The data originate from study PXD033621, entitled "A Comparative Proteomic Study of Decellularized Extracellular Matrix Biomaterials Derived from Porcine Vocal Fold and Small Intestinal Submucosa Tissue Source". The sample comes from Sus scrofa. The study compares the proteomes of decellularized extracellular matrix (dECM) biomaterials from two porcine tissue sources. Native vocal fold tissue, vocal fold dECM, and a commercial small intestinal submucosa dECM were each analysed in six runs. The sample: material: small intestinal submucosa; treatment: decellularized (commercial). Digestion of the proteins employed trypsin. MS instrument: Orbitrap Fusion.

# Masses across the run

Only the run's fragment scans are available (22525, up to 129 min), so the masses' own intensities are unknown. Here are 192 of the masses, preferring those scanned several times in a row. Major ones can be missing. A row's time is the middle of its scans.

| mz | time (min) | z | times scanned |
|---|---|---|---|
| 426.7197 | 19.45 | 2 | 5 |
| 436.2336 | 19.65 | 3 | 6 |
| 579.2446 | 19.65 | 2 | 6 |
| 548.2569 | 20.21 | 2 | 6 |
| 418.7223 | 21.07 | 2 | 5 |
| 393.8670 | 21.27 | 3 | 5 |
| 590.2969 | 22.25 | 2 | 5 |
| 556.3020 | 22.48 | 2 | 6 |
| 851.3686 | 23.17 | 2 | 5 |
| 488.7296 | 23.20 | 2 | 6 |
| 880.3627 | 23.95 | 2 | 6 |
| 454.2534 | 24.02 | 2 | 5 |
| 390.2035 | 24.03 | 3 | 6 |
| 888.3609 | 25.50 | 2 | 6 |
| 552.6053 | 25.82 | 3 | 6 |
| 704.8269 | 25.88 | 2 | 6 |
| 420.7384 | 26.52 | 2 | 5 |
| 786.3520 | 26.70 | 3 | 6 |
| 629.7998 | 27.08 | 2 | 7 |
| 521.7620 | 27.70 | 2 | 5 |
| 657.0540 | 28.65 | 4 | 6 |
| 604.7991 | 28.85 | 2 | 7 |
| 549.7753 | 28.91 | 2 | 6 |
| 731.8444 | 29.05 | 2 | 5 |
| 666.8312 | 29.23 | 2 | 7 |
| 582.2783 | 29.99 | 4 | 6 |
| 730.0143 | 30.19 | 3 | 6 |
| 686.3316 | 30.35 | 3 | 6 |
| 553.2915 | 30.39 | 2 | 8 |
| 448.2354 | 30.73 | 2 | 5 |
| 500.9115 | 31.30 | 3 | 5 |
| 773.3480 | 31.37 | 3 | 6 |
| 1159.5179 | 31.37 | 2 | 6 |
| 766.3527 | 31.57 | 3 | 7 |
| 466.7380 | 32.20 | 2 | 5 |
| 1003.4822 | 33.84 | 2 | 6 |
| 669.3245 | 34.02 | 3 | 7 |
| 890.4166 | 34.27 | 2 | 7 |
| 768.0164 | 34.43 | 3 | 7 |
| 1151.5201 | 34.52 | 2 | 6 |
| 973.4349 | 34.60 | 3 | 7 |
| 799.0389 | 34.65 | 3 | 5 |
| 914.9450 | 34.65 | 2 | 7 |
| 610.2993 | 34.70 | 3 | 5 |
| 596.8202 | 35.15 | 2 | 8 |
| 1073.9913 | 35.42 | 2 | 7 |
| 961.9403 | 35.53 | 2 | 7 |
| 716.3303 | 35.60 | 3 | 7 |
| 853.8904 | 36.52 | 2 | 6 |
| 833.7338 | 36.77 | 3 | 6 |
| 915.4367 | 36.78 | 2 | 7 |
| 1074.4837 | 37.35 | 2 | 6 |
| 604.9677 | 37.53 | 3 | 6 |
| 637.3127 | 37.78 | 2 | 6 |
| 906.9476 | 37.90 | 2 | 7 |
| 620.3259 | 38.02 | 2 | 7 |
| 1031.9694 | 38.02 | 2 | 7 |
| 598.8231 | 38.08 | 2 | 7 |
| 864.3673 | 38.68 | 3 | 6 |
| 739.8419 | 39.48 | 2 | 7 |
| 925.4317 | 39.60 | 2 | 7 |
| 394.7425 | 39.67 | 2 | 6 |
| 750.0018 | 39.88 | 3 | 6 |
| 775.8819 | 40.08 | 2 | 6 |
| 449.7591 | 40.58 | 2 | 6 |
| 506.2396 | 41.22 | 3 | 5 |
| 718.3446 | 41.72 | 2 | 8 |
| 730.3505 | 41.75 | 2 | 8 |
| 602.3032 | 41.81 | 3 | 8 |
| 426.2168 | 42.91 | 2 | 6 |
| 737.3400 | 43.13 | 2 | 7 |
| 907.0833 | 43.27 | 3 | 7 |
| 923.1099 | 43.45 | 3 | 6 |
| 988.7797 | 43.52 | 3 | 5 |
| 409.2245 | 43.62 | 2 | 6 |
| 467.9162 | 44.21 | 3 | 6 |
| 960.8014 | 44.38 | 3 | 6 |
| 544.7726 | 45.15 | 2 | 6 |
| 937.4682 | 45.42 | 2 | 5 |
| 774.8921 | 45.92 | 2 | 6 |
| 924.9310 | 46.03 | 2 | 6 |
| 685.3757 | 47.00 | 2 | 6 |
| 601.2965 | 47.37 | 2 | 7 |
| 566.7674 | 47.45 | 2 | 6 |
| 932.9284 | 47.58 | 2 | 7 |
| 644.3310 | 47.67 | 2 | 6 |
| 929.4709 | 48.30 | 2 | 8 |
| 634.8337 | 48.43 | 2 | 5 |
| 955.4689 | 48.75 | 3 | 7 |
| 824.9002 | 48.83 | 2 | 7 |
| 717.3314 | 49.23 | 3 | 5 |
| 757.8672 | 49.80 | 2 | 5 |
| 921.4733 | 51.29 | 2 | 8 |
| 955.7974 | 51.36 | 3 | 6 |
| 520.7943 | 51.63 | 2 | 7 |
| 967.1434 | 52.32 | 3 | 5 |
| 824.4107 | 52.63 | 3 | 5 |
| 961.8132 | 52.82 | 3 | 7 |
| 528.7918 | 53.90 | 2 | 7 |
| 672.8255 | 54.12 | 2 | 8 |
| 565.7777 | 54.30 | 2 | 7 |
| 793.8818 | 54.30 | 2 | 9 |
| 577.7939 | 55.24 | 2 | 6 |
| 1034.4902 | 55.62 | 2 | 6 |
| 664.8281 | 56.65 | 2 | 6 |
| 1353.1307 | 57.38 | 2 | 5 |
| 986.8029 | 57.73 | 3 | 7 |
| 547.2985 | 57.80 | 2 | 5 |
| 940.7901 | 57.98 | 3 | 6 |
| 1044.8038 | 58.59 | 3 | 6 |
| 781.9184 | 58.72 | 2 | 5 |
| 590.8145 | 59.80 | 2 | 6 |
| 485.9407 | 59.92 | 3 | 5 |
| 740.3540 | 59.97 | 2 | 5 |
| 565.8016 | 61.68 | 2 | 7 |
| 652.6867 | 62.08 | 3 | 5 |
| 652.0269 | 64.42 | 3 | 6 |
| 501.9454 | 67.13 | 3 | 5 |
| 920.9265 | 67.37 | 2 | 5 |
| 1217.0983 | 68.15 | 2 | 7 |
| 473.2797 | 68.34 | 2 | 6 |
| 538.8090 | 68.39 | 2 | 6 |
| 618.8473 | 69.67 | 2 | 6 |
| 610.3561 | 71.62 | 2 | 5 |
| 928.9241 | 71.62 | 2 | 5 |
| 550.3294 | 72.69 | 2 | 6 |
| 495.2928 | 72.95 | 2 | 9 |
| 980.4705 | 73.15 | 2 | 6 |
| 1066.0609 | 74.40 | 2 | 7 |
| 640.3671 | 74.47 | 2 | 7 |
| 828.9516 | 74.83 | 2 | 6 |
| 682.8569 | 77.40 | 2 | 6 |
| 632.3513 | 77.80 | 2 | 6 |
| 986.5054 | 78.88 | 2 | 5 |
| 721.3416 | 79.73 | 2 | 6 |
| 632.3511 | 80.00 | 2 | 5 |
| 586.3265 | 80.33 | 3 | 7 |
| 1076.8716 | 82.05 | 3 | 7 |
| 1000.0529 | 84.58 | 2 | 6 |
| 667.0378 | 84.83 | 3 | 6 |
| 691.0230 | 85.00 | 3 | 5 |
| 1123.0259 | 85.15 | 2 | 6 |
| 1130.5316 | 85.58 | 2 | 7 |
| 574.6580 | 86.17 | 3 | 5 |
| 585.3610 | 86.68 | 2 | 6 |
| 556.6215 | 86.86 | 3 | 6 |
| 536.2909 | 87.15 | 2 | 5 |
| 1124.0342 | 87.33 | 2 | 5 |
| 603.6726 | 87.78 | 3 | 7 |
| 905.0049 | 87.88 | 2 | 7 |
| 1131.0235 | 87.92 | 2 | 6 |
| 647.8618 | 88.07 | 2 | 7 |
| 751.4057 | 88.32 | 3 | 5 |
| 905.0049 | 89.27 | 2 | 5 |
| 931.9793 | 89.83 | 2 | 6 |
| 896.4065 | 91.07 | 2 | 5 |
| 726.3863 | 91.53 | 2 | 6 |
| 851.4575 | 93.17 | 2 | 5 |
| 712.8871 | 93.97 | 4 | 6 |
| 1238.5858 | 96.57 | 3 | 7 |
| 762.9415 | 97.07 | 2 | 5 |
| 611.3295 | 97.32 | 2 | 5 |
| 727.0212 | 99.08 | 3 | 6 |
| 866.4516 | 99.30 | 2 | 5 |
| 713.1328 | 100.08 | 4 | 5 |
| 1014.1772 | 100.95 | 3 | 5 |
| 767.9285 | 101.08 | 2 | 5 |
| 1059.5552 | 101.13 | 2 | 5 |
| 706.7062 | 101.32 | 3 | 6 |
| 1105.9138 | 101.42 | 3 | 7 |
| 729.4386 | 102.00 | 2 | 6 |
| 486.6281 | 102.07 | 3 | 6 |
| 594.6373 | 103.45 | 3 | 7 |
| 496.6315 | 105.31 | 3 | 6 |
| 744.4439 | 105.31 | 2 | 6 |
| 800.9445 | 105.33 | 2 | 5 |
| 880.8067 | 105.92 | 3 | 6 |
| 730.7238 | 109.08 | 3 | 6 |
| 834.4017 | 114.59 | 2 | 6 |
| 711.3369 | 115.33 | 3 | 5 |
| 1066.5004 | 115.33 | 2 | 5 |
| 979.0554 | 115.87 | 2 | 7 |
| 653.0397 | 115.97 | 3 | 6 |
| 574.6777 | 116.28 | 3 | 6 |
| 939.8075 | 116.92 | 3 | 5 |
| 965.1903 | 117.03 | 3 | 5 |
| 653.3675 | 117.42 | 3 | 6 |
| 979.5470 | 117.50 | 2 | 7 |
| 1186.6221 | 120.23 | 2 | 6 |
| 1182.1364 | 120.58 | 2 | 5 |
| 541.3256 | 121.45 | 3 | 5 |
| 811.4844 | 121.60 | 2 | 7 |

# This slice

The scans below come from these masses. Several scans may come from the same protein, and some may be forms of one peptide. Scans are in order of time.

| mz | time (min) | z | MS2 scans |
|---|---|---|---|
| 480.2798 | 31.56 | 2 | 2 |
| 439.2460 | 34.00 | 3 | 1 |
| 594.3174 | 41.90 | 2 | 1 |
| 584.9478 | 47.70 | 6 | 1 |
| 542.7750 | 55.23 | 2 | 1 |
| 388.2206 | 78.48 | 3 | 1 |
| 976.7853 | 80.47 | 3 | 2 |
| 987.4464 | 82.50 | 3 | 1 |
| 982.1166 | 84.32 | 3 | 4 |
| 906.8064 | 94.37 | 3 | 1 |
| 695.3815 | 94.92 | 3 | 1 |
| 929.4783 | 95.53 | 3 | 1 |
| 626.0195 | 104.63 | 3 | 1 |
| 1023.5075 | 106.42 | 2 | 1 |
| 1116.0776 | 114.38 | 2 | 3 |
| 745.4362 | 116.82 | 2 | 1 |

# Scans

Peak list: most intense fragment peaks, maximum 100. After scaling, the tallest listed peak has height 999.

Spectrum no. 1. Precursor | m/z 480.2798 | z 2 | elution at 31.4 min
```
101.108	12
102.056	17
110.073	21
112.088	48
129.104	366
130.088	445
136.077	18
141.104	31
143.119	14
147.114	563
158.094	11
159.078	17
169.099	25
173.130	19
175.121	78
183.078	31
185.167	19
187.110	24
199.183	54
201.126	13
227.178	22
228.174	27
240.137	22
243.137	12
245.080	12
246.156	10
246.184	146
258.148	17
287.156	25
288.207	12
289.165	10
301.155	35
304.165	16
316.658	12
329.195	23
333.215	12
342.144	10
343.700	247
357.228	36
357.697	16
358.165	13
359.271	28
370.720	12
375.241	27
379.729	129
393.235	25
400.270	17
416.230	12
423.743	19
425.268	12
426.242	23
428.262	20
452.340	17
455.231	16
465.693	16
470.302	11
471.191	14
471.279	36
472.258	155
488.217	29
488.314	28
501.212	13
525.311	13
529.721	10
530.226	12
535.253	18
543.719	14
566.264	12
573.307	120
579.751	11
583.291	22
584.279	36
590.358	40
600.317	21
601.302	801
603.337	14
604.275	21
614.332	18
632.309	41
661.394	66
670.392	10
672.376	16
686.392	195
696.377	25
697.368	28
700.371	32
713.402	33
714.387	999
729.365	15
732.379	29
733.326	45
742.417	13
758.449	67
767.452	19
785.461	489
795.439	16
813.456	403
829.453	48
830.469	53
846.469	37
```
Top hit: LSRDELVK (confident)
From: Collagen alpha-1(VI) chain (A0A480QX91)
Ions assigned: {"714.387": "b6", "601.302": "b5", "147.114": "y1", "785.461": "a7", "130.088": "y1-NH3", "813.456": "b7", "129.104": "y1-H2O", "686.392": "a6", "472.258": "b4", "246.184": "y2", "573.307": "a5", "112.088": "Imm-R-NH3", "829.453": "y7-NH3", "846.469": "y7", "584.279": "b5-NH3", "471.279": "prec-H2O^2+", "357.228": "b3", "301.155": "b5^2+", "488.217": "int. SRDE", "359.271": "y3", "697.368": "b6-NH3", "488.314": "y4", "228.174": "y2-H2O", "696.377": "b6-H2O", "583.291": "b5-H2O", "423.743": "y7^2+", "173.130": "a2", "102.056": "Imm-E", "357.697": "b6^2+", "795.439": "b7-H2O", "455.231": "b4-NH3", "603.337": "y5", "742.417": "y6-NH3", "201.126": "b2", "358.165": "int. DEL", "101.108": "Imm-K", "243.137": "int. EL", "245.080": "int. DE", "470.302": "y4-H2O"}

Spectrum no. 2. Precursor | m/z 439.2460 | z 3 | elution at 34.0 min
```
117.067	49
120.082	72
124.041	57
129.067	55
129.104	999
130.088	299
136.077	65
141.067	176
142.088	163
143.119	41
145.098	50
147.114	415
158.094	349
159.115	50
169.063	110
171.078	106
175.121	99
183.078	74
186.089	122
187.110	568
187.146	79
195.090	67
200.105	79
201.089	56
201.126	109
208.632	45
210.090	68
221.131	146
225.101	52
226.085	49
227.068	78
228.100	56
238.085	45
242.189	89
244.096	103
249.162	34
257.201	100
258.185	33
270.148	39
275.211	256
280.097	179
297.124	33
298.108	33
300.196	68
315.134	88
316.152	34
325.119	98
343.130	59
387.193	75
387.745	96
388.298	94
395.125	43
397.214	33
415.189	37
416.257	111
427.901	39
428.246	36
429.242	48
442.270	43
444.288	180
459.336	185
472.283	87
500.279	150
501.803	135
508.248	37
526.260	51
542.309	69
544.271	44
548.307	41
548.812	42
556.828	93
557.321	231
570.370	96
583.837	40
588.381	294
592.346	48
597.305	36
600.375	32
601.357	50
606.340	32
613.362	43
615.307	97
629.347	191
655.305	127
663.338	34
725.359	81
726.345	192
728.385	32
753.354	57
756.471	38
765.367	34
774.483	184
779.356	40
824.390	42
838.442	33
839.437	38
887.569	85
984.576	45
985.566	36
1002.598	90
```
Top hit: NAQDLK[+58.0055]EAIKK (leaning)
From: Collagen alpha-1(VI) chain (A0A480QX91), if the peptide is right
Ions assigned: {"129.104": "y1-H2O", "147.114": "y1", "158.094": "a2", "130.088": "y1-NH3", "588.381": "y5", "275.211": "y2", "557.321": "y9-NH3^2+", "459.336": "y4", "774.483": "y6", "444.288": "y7^2+", "500.279": "int. LK[+58.0055]EA", "501.803": "y8^2+", "186.089": "b2", "169.063": "b2-NH3", "257.201": "y2-H2O", "387.745": "y6^2+", "570.370": "y5-H2O", "388.298": "y3", "556.828": "y9-H2O^2+", "1002.598": "y8", "315.134": "int. AQD", "887.569": "y7", "387.193": "int. K[+58.0055]EA", "601.357": "y10^2+", "592.346": "y10-H2O^2+", "429.242": "int. LK[+58.0055]E", "544.271": "int. DLK[+58.0055]E", "442.270": "int. EAIK", "756.471": "y6-H2O", "985.566": "y8-NH3", "297.124": "b3-NH3", "258.185": "y2-NH3"}

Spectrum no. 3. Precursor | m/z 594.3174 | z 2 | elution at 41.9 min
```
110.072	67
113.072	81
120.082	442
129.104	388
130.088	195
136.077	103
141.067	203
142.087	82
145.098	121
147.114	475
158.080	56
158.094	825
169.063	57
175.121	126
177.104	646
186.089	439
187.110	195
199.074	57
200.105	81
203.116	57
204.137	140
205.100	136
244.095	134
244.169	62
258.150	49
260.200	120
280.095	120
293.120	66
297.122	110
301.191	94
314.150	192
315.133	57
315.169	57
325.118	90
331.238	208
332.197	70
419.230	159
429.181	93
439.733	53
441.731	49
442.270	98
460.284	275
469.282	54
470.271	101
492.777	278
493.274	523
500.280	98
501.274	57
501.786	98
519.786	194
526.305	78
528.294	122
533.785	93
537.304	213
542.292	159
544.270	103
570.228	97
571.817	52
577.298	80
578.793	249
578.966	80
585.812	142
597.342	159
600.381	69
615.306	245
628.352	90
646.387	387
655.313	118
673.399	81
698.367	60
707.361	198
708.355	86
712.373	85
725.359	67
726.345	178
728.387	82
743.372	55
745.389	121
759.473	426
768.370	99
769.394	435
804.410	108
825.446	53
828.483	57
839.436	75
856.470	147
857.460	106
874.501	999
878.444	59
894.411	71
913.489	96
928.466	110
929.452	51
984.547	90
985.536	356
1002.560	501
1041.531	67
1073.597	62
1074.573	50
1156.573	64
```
Top hit: NAQDLK[+58.0055]EAIK (leaning)
From: Collagen alpha-1(VI) chain (A0A480QX91), if the peptide is right
Ions assigned: {"874.501": "y7", "158.094": "a2", "493.274": "y8-NH3^2+", "1002.560": "y8", "147.114": "y1", "186.089": "b2", "759.473": "y6", "129.104": "y1-H2O", "646.387": "y5", "985.536": "y8-NH3", "492.777": "y8-H2O^2+", "460.284": "y4", "537.304": "y9^2+", "331.238": "y3", "130.088": "y1-NH3", "314.150": "b3", "585.812": "prec-NH3^2+", "244.095": "int. QD", "528.294": "y9-H2O^2+", "260.200": "y2", "297.122": "b3-NH3", "544.270": "int. DLK[+58.0055]E", "500.280": "int. LK[+58.0055]EA", "501.786": "y8^2+", "442.270": "y4-H2O", "429.181": "b4", "984.547": "y8-H2O", "200.105": "int. AQ", "1041.531": "b9", "1073.597": "y9", "315.133": "int. AQD", "169.063": "b2-NH3"}

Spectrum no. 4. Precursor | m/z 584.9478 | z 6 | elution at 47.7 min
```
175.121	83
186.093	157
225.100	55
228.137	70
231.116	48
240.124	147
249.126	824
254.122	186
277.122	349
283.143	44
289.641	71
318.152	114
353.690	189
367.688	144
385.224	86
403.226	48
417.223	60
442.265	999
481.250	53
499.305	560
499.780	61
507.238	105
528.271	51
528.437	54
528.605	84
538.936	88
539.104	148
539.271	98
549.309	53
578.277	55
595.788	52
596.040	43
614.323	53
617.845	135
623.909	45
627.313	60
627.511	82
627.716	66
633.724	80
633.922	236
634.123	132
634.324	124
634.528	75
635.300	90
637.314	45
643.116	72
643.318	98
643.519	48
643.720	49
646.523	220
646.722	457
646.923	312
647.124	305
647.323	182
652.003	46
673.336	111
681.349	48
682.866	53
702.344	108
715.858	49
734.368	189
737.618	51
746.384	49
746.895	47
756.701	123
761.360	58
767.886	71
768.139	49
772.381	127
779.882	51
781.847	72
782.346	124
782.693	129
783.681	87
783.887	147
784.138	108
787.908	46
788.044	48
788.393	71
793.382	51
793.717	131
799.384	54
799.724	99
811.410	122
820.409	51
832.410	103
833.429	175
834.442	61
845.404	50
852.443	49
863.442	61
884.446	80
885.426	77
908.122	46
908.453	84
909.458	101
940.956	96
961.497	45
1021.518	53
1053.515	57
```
Top hit: FEPGQSHAGVVQYSHNQM[+15.9949]QEHVDLRDPNIR (confident)
From: Collagen alpha-1(VI) chain (A0A480QX91)
Ions assigned: {"442.265": "y7^2+", "249.126": "a2", "499.305": "y4", "277.122": "b2", "539.104": "y28^6+ M+1", "617.845": "y10^2+", "756.701": "y18^3+", "811.410": "y13-NH3^2+", "673.336": "y16^3+", "702.344": "y17^3+", "507.238": "int. PGQSH", "832.410": "y20^3+", "799.724": "y19^3+ M+1", "539.271": "y28^6+ M+2", "940.956": "y15^2+", "538.936": "y28^6+", "385.224": "y3-NH3", "908.453": "y23^3+ M+1", "175.121": "y1", "884.446": "y22^3+", "228.137": "int. AGV", "499.780": "y8^2+", "578.277": "int. PGQSHA", "799.384": "y19^3+", "549.309": "y9^2+", "746.384": "y12^2+", "908.122": "y23^3+", "283.143": "int. PGQ"}

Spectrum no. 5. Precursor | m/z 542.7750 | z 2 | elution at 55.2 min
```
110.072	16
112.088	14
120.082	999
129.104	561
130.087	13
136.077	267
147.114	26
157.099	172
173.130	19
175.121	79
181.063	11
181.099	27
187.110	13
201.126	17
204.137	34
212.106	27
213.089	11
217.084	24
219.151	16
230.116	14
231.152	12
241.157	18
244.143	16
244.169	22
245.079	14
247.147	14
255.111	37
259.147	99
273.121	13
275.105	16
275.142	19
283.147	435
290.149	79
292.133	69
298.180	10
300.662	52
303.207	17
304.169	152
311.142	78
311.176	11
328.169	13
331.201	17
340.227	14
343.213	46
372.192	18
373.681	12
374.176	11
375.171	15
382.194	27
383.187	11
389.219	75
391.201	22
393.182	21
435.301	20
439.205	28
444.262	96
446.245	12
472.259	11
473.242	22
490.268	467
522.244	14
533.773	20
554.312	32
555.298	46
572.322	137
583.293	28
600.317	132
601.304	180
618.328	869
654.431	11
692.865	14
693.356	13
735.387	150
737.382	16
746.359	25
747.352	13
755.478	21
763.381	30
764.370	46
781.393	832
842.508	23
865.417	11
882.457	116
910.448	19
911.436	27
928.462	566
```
Top hit: GVFYQTVS[+27.9949]R (fairly confident)
From: Collagen alpha-1(VI) chain (A0A480QX91)
Ions assigned: {"120.082": "Imm-F", "618.328": "y5", "781.393": "y6", "928.462": "y7", "129.104": "a2", "490.268": "y4", "283.147": "int. FY-CO", "136.077": "Imm-Y", "601.304": "y5-NH3", "157.099": "b2", "304.169": "b3", "600.317": "y5-H2O", "290.149": "y2", "175.121": "y1", "311.142": "int. FY", "389.219": "y3", "292.133": "int. YQ", "300.662": "y5-H2O^2+", "764.370": "y6-NH3", "763.381": "y6-H2O", "439.205": "int. FYQ", "382.194": "y6-H2O^2+", "911.436": "y7-NH3", "212.106": "int. QT-H2O", "391.201": "y6^2+", "473.242": "y4-NH3", "393.182": "int. YQT", "533.773": "prec-H2O^2+", "173.130": "int. TV-CO", "910.448": "b8", "372.192": "y3-NH3", "201.126": "int. TV", "219.151": "int. VF-CO", "375.171": "int. YQT-H2O", "112.088": "Imm-R-NH3", "247.147": "int. VF", "230.116": "int. QT", "273.121": "y2-NH3", "472.259": "y4-H2O"}

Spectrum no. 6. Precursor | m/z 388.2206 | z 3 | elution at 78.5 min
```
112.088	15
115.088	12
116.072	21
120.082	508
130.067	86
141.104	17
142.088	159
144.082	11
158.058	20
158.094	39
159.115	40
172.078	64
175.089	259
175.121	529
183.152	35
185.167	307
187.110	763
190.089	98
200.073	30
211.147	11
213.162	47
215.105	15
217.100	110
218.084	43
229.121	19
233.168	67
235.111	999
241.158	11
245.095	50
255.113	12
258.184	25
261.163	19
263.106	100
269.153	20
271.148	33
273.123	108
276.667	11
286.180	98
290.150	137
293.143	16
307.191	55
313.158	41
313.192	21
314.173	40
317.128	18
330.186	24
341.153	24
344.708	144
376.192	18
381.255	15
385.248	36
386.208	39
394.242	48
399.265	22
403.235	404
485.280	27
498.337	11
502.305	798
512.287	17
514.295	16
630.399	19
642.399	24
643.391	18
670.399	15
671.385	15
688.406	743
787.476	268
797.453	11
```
Top hit: DFIVK[+58.0055]VIDR (leaning)
From: Collagen alpha-1(VI) chain (A0A480QX91), if the peptide is right
Ions assigned: {"235.111": "a2", "502.305": "y4", "688.406": "y5", "175.121": "y1", "120.082": "Imm-F", "403.235": "y3", "185.167": "int. IV-CO", "787.476": "y6", "344.708": "y5^2+", "290.150": "y2", "273.123": "y2-NH3", "263.106": "b2", "286.180": "int. VK[+58.0055]", "233.168": "int. FI-CO", "245.095": "b2-H2O", "394.242": "y6^2+", "213.162": "int. IV", "158.094": "y1-NH3", "386.208": "y3-NH3", "385.248": "int. VK[+58.0055]V", "485.280": "y4-NH3", "258.184": "int. VK[+58.0055]-CO", "399.265": "int. IVK[+58.0055]", "261.163": "int. FI", "229.121": "int. ID", "376.192": "b3", "514.295": "int. K[+58.0055]VID", "671.385": "y5-NH3", "670.399": "y5-H2O", "112.088": "Imm-R-NH3", "498.337": "int. IVK[+58.0055]V"}

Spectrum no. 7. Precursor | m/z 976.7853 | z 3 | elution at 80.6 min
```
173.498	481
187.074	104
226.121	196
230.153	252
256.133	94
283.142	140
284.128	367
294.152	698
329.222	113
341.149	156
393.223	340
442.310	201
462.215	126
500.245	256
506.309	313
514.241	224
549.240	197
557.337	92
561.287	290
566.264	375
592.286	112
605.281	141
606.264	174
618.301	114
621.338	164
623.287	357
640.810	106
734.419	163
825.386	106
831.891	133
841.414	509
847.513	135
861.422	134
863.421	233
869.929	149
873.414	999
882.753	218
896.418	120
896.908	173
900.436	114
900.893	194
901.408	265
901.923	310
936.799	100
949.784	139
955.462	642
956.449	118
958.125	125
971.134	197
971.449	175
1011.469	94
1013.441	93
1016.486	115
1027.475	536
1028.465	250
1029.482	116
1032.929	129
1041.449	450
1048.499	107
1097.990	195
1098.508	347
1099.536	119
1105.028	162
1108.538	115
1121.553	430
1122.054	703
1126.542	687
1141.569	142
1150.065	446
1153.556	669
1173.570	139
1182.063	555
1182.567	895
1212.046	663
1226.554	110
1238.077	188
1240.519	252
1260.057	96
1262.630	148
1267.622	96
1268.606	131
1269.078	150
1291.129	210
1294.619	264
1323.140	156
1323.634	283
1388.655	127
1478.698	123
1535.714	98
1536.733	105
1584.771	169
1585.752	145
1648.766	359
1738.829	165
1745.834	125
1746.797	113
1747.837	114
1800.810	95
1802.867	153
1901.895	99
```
Top hit: GPEGPQGPP[+15.9949]GHVGPP[+15.9949]GPDEC[+58.0055]EILDIVM[+15.9949]K (leaning); PGEGPQGPP[+15.9949]GHVGPP[+15.9949]GPDEC[+58.0055]EILDIVM[+15.9949]K (doubtful)
From: Collagen alpha-1(VI) chain (A0A480QX91), if the peptide is right
Ions assigned for the leading candidate: {"873.414": "y15^2+", "1182.567": "y22^2+ M+1", "1122.054": "y21-CH4SO^2+ M+1", "294.152": "y2", "1126.542": "b12", "1153.556": "y21^2+", "1212.046": "b24^2+", "955.462": "prec-CH4SO^3+", "1182.063": "y22^2+", "1027.475": "b11", "841.414": "y15-CH4SO^2+", "1041.449": "b21^2+", "1150.065": "y22-CH4SO^2+", "1121.553": "y21-CH4SO^2+", "566.264": "b6", "284.128": "b3", "1648.766": "y14", "623.287": "b7", "393.223": "y3", "506.309": "y4", "901.923": "y16^2+", "561.287": "int. PP[+15.9949]GHVG", "1323.634": "y25^2+ M+1", "1294.619": "y24^2+", "230.153": "y2-CH4SO", "514.241": "b11^2+", "1291.129": "y25-CH4SO^2+", "442.310": "y4-CH4SO", "549.240": "b6-NH3", "971.134": "prec-NH3^3+", "226.121": "int. PQ", "1097.990": "b22^2+", "606.264": "b7-NH3", "1584.771": "y14-CH4SO", "621.338": "y5", "734.419": "y6", "1105.028": "y20^2+", "1323.140": "y25^2+", "341.149": "b4", "1802.867": "y16", "869.929": "y16-CH4SO^2+", "1262.630": "y24-CH4SO^2+", "605.281": "b7-H2O", "283.142": "int. GPQ", "847.513": "y7", "831.891": "b18^2+", "1032.929": "b21-NH3^2+", "1745.834": "y15", "1478.698": "y12", "896.418": "b19^2+", "1108.538": "b12-H2O", "329.222": "y3-CH4SO", "592.286": "b13^2+", "1048.499": "y19^2+", "640.810": "b14^2+", "187.074": "int. EG", "1901.895": "y17", "1535.714": "y13", "1260.057": "b25-NH3^2+", "1011.469": "y18-NH3^2+", "256.133": "a3", "557.337": "y5-CH4SO"}

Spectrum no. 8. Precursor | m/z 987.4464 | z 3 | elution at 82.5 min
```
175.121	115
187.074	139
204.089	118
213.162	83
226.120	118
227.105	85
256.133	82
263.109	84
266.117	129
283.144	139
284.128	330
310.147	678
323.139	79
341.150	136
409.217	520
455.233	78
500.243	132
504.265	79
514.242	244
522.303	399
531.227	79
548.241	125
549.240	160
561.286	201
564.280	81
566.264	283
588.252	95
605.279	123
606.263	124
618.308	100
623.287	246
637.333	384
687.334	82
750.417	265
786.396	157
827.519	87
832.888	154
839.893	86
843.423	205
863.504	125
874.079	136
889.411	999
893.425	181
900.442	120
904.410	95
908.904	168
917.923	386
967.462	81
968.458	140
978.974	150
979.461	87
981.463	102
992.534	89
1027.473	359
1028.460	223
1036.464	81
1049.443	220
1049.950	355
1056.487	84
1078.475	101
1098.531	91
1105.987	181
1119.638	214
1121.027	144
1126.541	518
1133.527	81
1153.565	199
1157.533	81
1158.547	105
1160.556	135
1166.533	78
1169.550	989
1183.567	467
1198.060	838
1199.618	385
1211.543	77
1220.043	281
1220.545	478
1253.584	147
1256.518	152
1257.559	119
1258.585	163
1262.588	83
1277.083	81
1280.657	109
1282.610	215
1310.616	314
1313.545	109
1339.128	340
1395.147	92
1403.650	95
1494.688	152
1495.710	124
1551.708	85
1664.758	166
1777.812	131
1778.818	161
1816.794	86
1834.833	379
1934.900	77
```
Top hit: unidentified

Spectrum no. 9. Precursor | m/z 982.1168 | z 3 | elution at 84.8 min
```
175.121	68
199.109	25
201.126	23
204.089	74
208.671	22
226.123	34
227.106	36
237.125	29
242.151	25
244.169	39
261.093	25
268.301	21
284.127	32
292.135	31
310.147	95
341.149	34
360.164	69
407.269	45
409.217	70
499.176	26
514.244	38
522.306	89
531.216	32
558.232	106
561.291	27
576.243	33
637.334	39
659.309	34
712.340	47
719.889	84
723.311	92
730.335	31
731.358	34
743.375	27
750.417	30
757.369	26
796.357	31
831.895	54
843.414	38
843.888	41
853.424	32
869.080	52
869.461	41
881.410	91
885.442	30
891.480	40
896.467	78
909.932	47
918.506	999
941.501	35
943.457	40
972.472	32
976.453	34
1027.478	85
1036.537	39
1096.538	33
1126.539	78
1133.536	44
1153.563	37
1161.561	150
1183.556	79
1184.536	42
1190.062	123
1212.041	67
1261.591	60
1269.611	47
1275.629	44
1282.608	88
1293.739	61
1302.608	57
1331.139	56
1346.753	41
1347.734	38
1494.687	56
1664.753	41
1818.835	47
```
Top hit: unknown

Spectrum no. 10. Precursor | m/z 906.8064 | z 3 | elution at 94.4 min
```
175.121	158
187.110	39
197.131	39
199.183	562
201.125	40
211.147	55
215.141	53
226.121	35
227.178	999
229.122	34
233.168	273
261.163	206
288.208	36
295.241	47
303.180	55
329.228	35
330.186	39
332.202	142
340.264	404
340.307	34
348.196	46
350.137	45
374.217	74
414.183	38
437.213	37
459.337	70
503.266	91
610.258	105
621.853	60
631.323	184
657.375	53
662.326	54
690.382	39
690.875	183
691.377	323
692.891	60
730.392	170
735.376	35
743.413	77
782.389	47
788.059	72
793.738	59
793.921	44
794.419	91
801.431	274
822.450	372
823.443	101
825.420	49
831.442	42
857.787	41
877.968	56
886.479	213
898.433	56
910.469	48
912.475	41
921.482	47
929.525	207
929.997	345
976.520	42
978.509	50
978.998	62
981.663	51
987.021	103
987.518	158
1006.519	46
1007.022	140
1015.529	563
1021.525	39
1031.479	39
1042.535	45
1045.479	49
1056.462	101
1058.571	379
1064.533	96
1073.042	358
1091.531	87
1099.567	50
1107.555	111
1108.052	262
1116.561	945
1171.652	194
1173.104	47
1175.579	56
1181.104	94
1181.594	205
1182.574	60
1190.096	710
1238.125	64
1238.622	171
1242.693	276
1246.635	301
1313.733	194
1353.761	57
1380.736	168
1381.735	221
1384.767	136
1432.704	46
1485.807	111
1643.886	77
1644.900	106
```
Top hit: LLLFSDGNSQGTTAAAIEKAVQEAQR (confident)
From: Collagen alpha-1(VI) chain (A0A480QX91)
Ions assigned: {"227.178": "b2", "1116.561": "y22^2+", "1190.096": "y23^2+", "1015.529": "y20^2+", "199.183": "a2", "340.264": "b3", "1058.571": "y9", "822.450": "y16^2+", "1073.042": "y21^2+", "929.997": "y18^2+", "1246.635": "y24^2+", "1242.693": "y11", "801.431": "y7", "233.168": "int. LF-CO", "1108.052": "y22-NH3^2+", "886.479": "y17^2+", "929.525": "y8", "261.163": "int. LF", "1181.594": "y23-NH3^2+", "1171.652": "y10", "1313.733": "y12", "631.323": "y5", "1238.622": "y24-NH3^2+ M+1", "730.392": "y6", "175.121": "y1", "987.518": "y19^2+ M+1", "1007.022": "y20-NH3^2+", "1384.767": "y13", "1485.807": "y14", "1107.555": "y22-H2O^2+", "1644.900": "y16 M+1", "987.021": "y19^2+", "1064.533": "y21-NH3^2+", "503.266": "y4", "1643.886": "y16", "743.413": "y14^2+", "374.217": "y3", "1238.125": "y24-NH3^2+", "692.891": "y13^2+", "621.853": "y11^2+", "877.968": "y17-NH3^2+", "303.180": "y2", "657.375": "y12^2+", "978.509": "y19-NH3^2+", "1173.104": "b23^2+", "921.482": "y18-NH3^2+", "348.196": "int. LFS", "1006.519": "y20-H2O^2+", "350.137": "int. FSD", "330.186": "int. LFS-H2O"}

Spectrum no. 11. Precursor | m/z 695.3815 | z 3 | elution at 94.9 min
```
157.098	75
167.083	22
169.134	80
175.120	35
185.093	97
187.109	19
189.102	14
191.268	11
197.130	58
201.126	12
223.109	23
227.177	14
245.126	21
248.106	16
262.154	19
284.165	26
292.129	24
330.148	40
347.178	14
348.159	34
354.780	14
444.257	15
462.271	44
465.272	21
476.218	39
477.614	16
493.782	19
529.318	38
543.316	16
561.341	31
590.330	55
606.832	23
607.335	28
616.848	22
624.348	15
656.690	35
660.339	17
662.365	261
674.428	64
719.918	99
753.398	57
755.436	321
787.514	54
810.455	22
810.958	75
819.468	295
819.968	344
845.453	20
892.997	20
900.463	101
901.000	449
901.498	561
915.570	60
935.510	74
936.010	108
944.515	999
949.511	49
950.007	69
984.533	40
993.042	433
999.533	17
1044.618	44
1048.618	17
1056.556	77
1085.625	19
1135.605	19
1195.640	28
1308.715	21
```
Top hit: VPSYQALLRGVFYQTVSR (confident)
From: Collagen alpha-1(VI) chain (A0A480QX91)
Ions assigned: {"944.515": "y16^2+", "901.498": "y15^2+ M+1", "901.000": "y15^2+", "993.042": "y17^2+", "819.968": "y14^2+ M+1", "755.436": "y13^2+", "819.468": "y14^2+", "662.365": "y17^3+", "936.010": "y16-NH3^2+", "900.463": "y7", "719.918": "y12^2+", "185.093": "int. PS", "169.134": "a2", "1056.556": "y9", "157.098": "int. GV", "810.958": "y14-NH3^2+", "935.510": "y16-H2O^2+", "197.130": "b2", "753.398": "y6", "590.330": "y5", "462.271": "y4", "984.533": "y17-NH3^2+", "330.148": "int. PSY-H2O", "476.218": "int. PSYQ", "175.120": "y1", "348.159": "int. PSY", "1195.640": "y10-NH3", "607.335": "y10^2+ M+1", "284.165": "b3", "606.832": "y10^2+", "810.455": "y14-H2O^2+", "167.083": "int. PS-H2O", "245.126": "y2-NH3", "1308.715": "y11-NH3", "1085.625": "b10", "187.109": "int. VS", "262.154": "y2", "660.339": "int. PSYQAL", "999.533": "y8", "543.316": "b10^2+", "444.257": "y4-H2O", "227.177": "int. LL", "201.126": "int. TV"}

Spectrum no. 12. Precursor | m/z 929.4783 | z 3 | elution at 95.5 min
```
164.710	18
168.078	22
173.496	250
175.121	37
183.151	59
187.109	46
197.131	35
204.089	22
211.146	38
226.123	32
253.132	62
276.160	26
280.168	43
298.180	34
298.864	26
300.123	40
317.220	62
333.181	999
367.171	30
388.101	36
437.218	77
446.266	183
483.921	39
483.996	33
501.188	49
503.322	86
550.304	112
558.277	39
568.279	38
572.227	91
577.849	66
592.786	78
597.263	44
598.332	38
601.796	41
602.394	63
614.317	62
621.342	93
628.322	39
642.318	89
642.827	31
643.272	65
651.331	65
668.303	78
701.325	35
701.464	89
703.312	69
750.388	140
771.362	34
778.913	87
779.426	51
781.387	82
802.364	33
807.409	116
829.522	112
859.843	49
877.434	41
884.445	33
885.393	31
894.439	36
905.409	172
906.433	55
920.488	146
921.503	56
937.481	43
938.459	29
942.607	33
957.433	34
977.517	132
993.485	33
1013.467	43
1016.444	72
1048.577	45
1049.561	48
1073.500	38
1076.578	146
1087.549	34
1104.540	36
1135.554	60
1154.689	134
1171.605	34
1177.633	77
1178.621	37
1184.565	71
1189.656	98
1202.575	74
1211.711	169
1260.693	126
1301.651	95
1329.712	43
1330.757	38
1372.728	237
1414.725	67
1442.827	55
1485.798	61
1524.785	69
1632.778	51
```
Top hit: SDTQRDTTPLSVLC[+58.0055]GPDIQVVSVGIK (confident)
From: Collagen alpha-1(VI) chain (A0A480QX91)
Ions assigned: {"1372.728": "y13", "905.409": "b8", "1211.711": "y12", "1154.689": "y11", "829.522": "y8", "1301.651": "b12", "642.318": "b12-H2O^2+", "701.464": "y7", "503.322": "y5", "592.786": "b11-H2O^2+", "1202.575": "b11", "1184.565": "b11-H2O", "703.312": "b6", "1414.725": "b13", "577.849": "y11^2+", "651.331": "b12^2+", "602.394": "y6", "317.220": "y3", "1485.798": "y14", "1632.778": "b15", "280.168": "int. PLS-H2O", "601.796": "b11^2+", "558.277": "b10^2+", "298.180": "int. PLS", "942.607": "y9"}

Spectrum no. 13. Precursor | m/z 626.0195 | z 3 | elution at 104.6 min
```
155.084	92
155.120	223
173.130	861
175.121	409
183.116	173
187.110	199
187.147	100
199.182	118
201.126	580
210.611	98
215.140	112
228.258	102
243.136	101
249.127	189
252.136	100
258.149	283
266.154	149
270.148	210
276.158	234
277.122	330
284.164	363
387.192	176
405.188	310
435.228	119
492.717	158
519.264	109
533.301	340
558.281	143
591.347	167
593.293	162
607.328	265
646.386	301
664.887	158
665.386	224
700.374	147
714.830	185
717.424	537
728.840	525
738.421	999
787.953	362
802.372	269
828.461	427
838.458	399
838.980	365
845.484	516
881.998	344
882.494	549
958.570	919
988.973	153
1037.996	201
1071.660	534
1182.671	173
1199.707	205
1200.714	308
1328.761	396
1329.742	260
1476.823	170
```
Top hit: ISTVFEQLLQALKEEK (confident)
From: Tripartite motif containing 31 (TRIM31, A0A8D2AH49)
Ions assigned: {"738.421": "y12^2+", "958.570": "y8", "173.130": "a2", "201.126": "b2", "882.494": "y15^2+ M+1", "717.424": "y6", "1071.660": "y9", "845.484": "y7", "828.461": "y7-NH3", "1328.761": "y11", "284.164": "b3-H2O", "787.953": "y13^2+", "881.998": "y15^2+", "533.301": "y4", "277.122": "int. FE", "646.386": "y5", "258.149": "y2-H2O", "276.158": "y2", "665.386": "y11^2+ M+1", "1199.707": "y10", "249.127": "int. FE-CO", "387.192": "y3-H2O", "183.116": "b2-H2O", "664.887": "y11^2+", "435.228": "int. STVF"}

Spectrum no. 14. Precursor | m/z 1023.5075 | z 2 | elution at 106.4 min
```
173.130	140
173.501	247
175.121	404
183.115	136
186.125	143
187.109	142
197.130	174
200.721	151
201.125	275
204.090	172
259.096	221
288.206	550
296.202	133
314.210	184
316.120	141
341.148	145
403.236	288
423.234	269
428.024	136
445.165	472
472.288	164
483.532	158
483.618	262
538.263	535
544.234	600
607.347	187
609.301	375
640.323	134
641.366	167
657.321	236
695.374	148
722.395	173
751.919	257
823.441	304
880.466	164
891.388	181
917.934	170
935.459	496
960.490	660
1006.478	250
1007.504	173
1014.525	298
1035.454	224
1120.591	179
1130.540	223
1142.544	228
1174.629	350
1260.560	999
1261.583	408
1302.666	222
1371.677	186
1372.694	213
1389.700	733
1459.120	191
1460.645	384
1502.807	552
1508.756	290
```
Top hit: DAEEVISQTIHTIADM[+31.9898]IK (fairly confident)
From: Collagen alpha-1(VI) chain (A0A480QX91)
Ions assigned: {"1389.700": "y12", "960.490": "y8", "544.234": "b5", "1502.807": "y13", "538.263": "y4", "445.165": "b4", "609.301": "y5", "1174.629": "y10", "823.441": "y7", "1014.525": "prec-H2O^2+", "1508.756": "b14", "423.234": "y3", "751.919": "y13^2+", "657.321": "b6", "1372.694": "y12-NH3", "722.395": "y6", "695.374": "y12^2+", "316.120": "b3"}

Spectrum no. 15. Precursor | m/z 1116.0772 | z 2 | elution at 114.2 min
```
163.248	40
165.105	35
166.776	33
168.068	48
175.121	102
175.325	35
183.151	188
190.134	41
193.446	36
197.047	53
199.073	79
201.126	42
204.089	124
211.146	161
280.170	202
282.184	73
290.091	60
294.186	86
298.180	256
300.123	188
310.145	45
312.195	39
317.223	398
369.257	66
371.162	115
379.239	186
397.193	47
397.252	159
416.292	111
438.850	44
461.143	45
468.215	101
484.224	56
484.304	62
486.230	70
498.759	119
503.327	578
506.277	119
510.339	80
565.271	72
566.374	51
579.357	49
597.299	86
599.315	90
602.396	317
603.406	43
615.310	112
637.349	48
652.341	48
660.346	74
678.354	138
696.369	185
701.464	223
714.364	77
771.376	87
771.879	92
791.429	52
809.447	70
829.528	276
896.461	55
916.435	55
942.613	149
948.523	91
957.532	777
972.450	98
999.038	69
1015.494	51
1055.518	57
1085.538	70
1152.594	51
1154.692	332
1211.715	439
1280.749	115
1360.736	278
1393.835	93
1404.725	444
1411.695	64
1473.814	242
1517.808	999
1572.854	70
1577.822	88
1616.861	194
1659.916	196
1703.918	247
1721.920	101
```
Top hit: unassigned

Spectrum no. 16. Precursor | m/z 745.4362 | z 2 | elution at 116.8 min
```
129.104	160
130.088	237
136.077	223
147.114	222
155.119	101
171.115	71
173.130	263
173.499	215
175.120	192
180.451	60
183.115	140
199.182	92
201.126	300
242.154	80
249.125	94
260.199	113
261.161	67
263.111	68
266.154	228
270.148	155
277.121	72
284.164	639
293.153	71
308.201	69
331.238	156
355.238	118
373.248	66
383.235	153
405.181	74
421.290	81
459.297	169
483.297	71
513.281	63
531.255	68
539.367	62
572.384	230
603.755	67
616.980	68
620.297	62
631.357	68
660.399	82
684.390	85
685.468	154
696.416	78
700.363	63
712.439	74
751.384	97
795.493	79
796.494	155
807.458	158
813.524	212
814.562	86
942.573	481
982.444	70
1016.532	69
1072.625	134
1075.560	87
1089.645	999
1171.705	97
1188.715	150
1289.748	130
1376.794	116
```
Compared with scan 13, the neutral mass is about 386.18 Da lighter. Recurring here: that scan's b2. Moved by the same mass: scan 13's y6 to 331.238 (y3 here), y7 to 459.297 (y4 here), y8 to 572.384 (y5 here), y9 to 685.468 (y6 here), y10 to 813.524 (y7 here).
Top hit: ISTVFEQLLQALK (confident)
From: Tripartite motif containing 31 (TRIM31, A0A8D2AH49)
Ions assigned: {"1089.645": "y9", "284.164": "b3-H2O", "942.573": "y8", "201.126": "b2", "173.130": "a2", "130.088": "y1-NH3", "572.384": "y5", "147.114": "y1", "813.524": "y7", "459.297": "y4", "129.104": "y1-H2O", "331.238": "y3", "685.468": "y6", "383.235": "b4-H2O", "1188.715": "y10", "183.115": "b2-H2O", "1072.625": "y9-NH3", "355.238": "int. QLL", "1376.794": "y12", "260.199": "y2", "249.125": "int. FE-CO", "242.154": "int. QL", "405.181": "int. FEQ", "277.121": "int. FE", "483.297": "int. QLLQ"}

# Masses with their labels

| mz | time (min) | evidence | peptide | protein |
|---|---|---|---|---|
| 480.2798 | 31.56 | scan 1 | LSRDELVK | Collagen alpha-1(VI) chain (A0A480QX91) |
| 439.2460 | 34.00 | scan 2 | NAQDLK[+58.0055]EAIKK (uncertain) | Collagen alpha-1(VI) chain (A0A480QX91), if the peptide is right |
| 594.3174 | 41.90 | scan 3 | NAQDLK[+58.0055]EAIK (uncertain) | Collagen alpha-1(VI) chain (A0A480QX91), if the peptide is right |
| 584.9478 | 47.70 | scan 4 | FEPGQSHAGVVQYSHNQM[+15.9949]QEHVDLRDPNIR | Collagen alpha-1(VI) chain (A0A480QX91) |
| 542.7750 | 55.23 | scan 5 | GVFYQTVS[+27.9949]R | Collagen alpha-1(VI) chain (A0A480QX91) |
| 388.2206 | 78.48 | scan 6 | DFIVK[+58.0055]VIDR (uncertain) | Collagen alpha-1(VI) chain (A0A480QX91), if the peptide is right |
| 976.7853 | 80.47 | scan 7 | GPEGPQGPP[+15.9949]GHVGPP[+15.9949]GPDEC[+58.0055]EILDIVM[+15.9949]K (uncertain) | Collagen alpha-1(VI) chain (A0A480QX91), if the peptide is right |
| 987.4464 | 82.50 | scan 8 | unknown | - |
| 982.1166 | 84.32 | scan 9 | unknown | - |
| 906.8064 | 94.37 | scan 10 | LLLFSDGNSQGTTAAAIEKAVQEAQR | Collagen alpha-1(VI) chain (A0A480QX91) |
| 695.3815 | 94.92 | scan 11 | VPSYQALLRGVFYQTVSR | Collagen alpha-1(VI) chain (A0A480QX91) |
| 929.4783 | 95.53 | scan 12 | SDTQRDTTPLSVLC[+58.0055]GPDIQVVSVGIK | Collagen alpha-1(VI) chain (A0A480QX91) |
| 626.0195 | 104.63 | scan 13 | ISTVFEQLLQALKEEK | TRIM31 |
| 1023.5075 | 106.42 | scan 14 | DAEEVISQTIHTIADM[+31.9898]IK | Collagen alpha-1(VI) chain (A0A480QX91) |
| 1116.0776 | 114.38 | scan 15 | unknown | - |
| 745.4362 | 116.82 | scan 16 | ISTVFEQLLQALK | TRIM31 |

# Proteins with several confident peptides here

- Scans 1, 4, 5, 10, 11, 12 and 14: 7 peptides of Collagen alpha-1(VI) chain (A0A480QX91). These scans cover residues 223-240, 767-804, 854-879, 1060-1085 and 1127-1144 of its 1149 residues. Scans 2, 3, 6 and 7 may belong here too.
- Scans 13 and 16: 2 peptides of Tripartite motif containing 31 (TRIM31, A0A8D2AH49). These scans cover residues 181-196 of its 576 residues.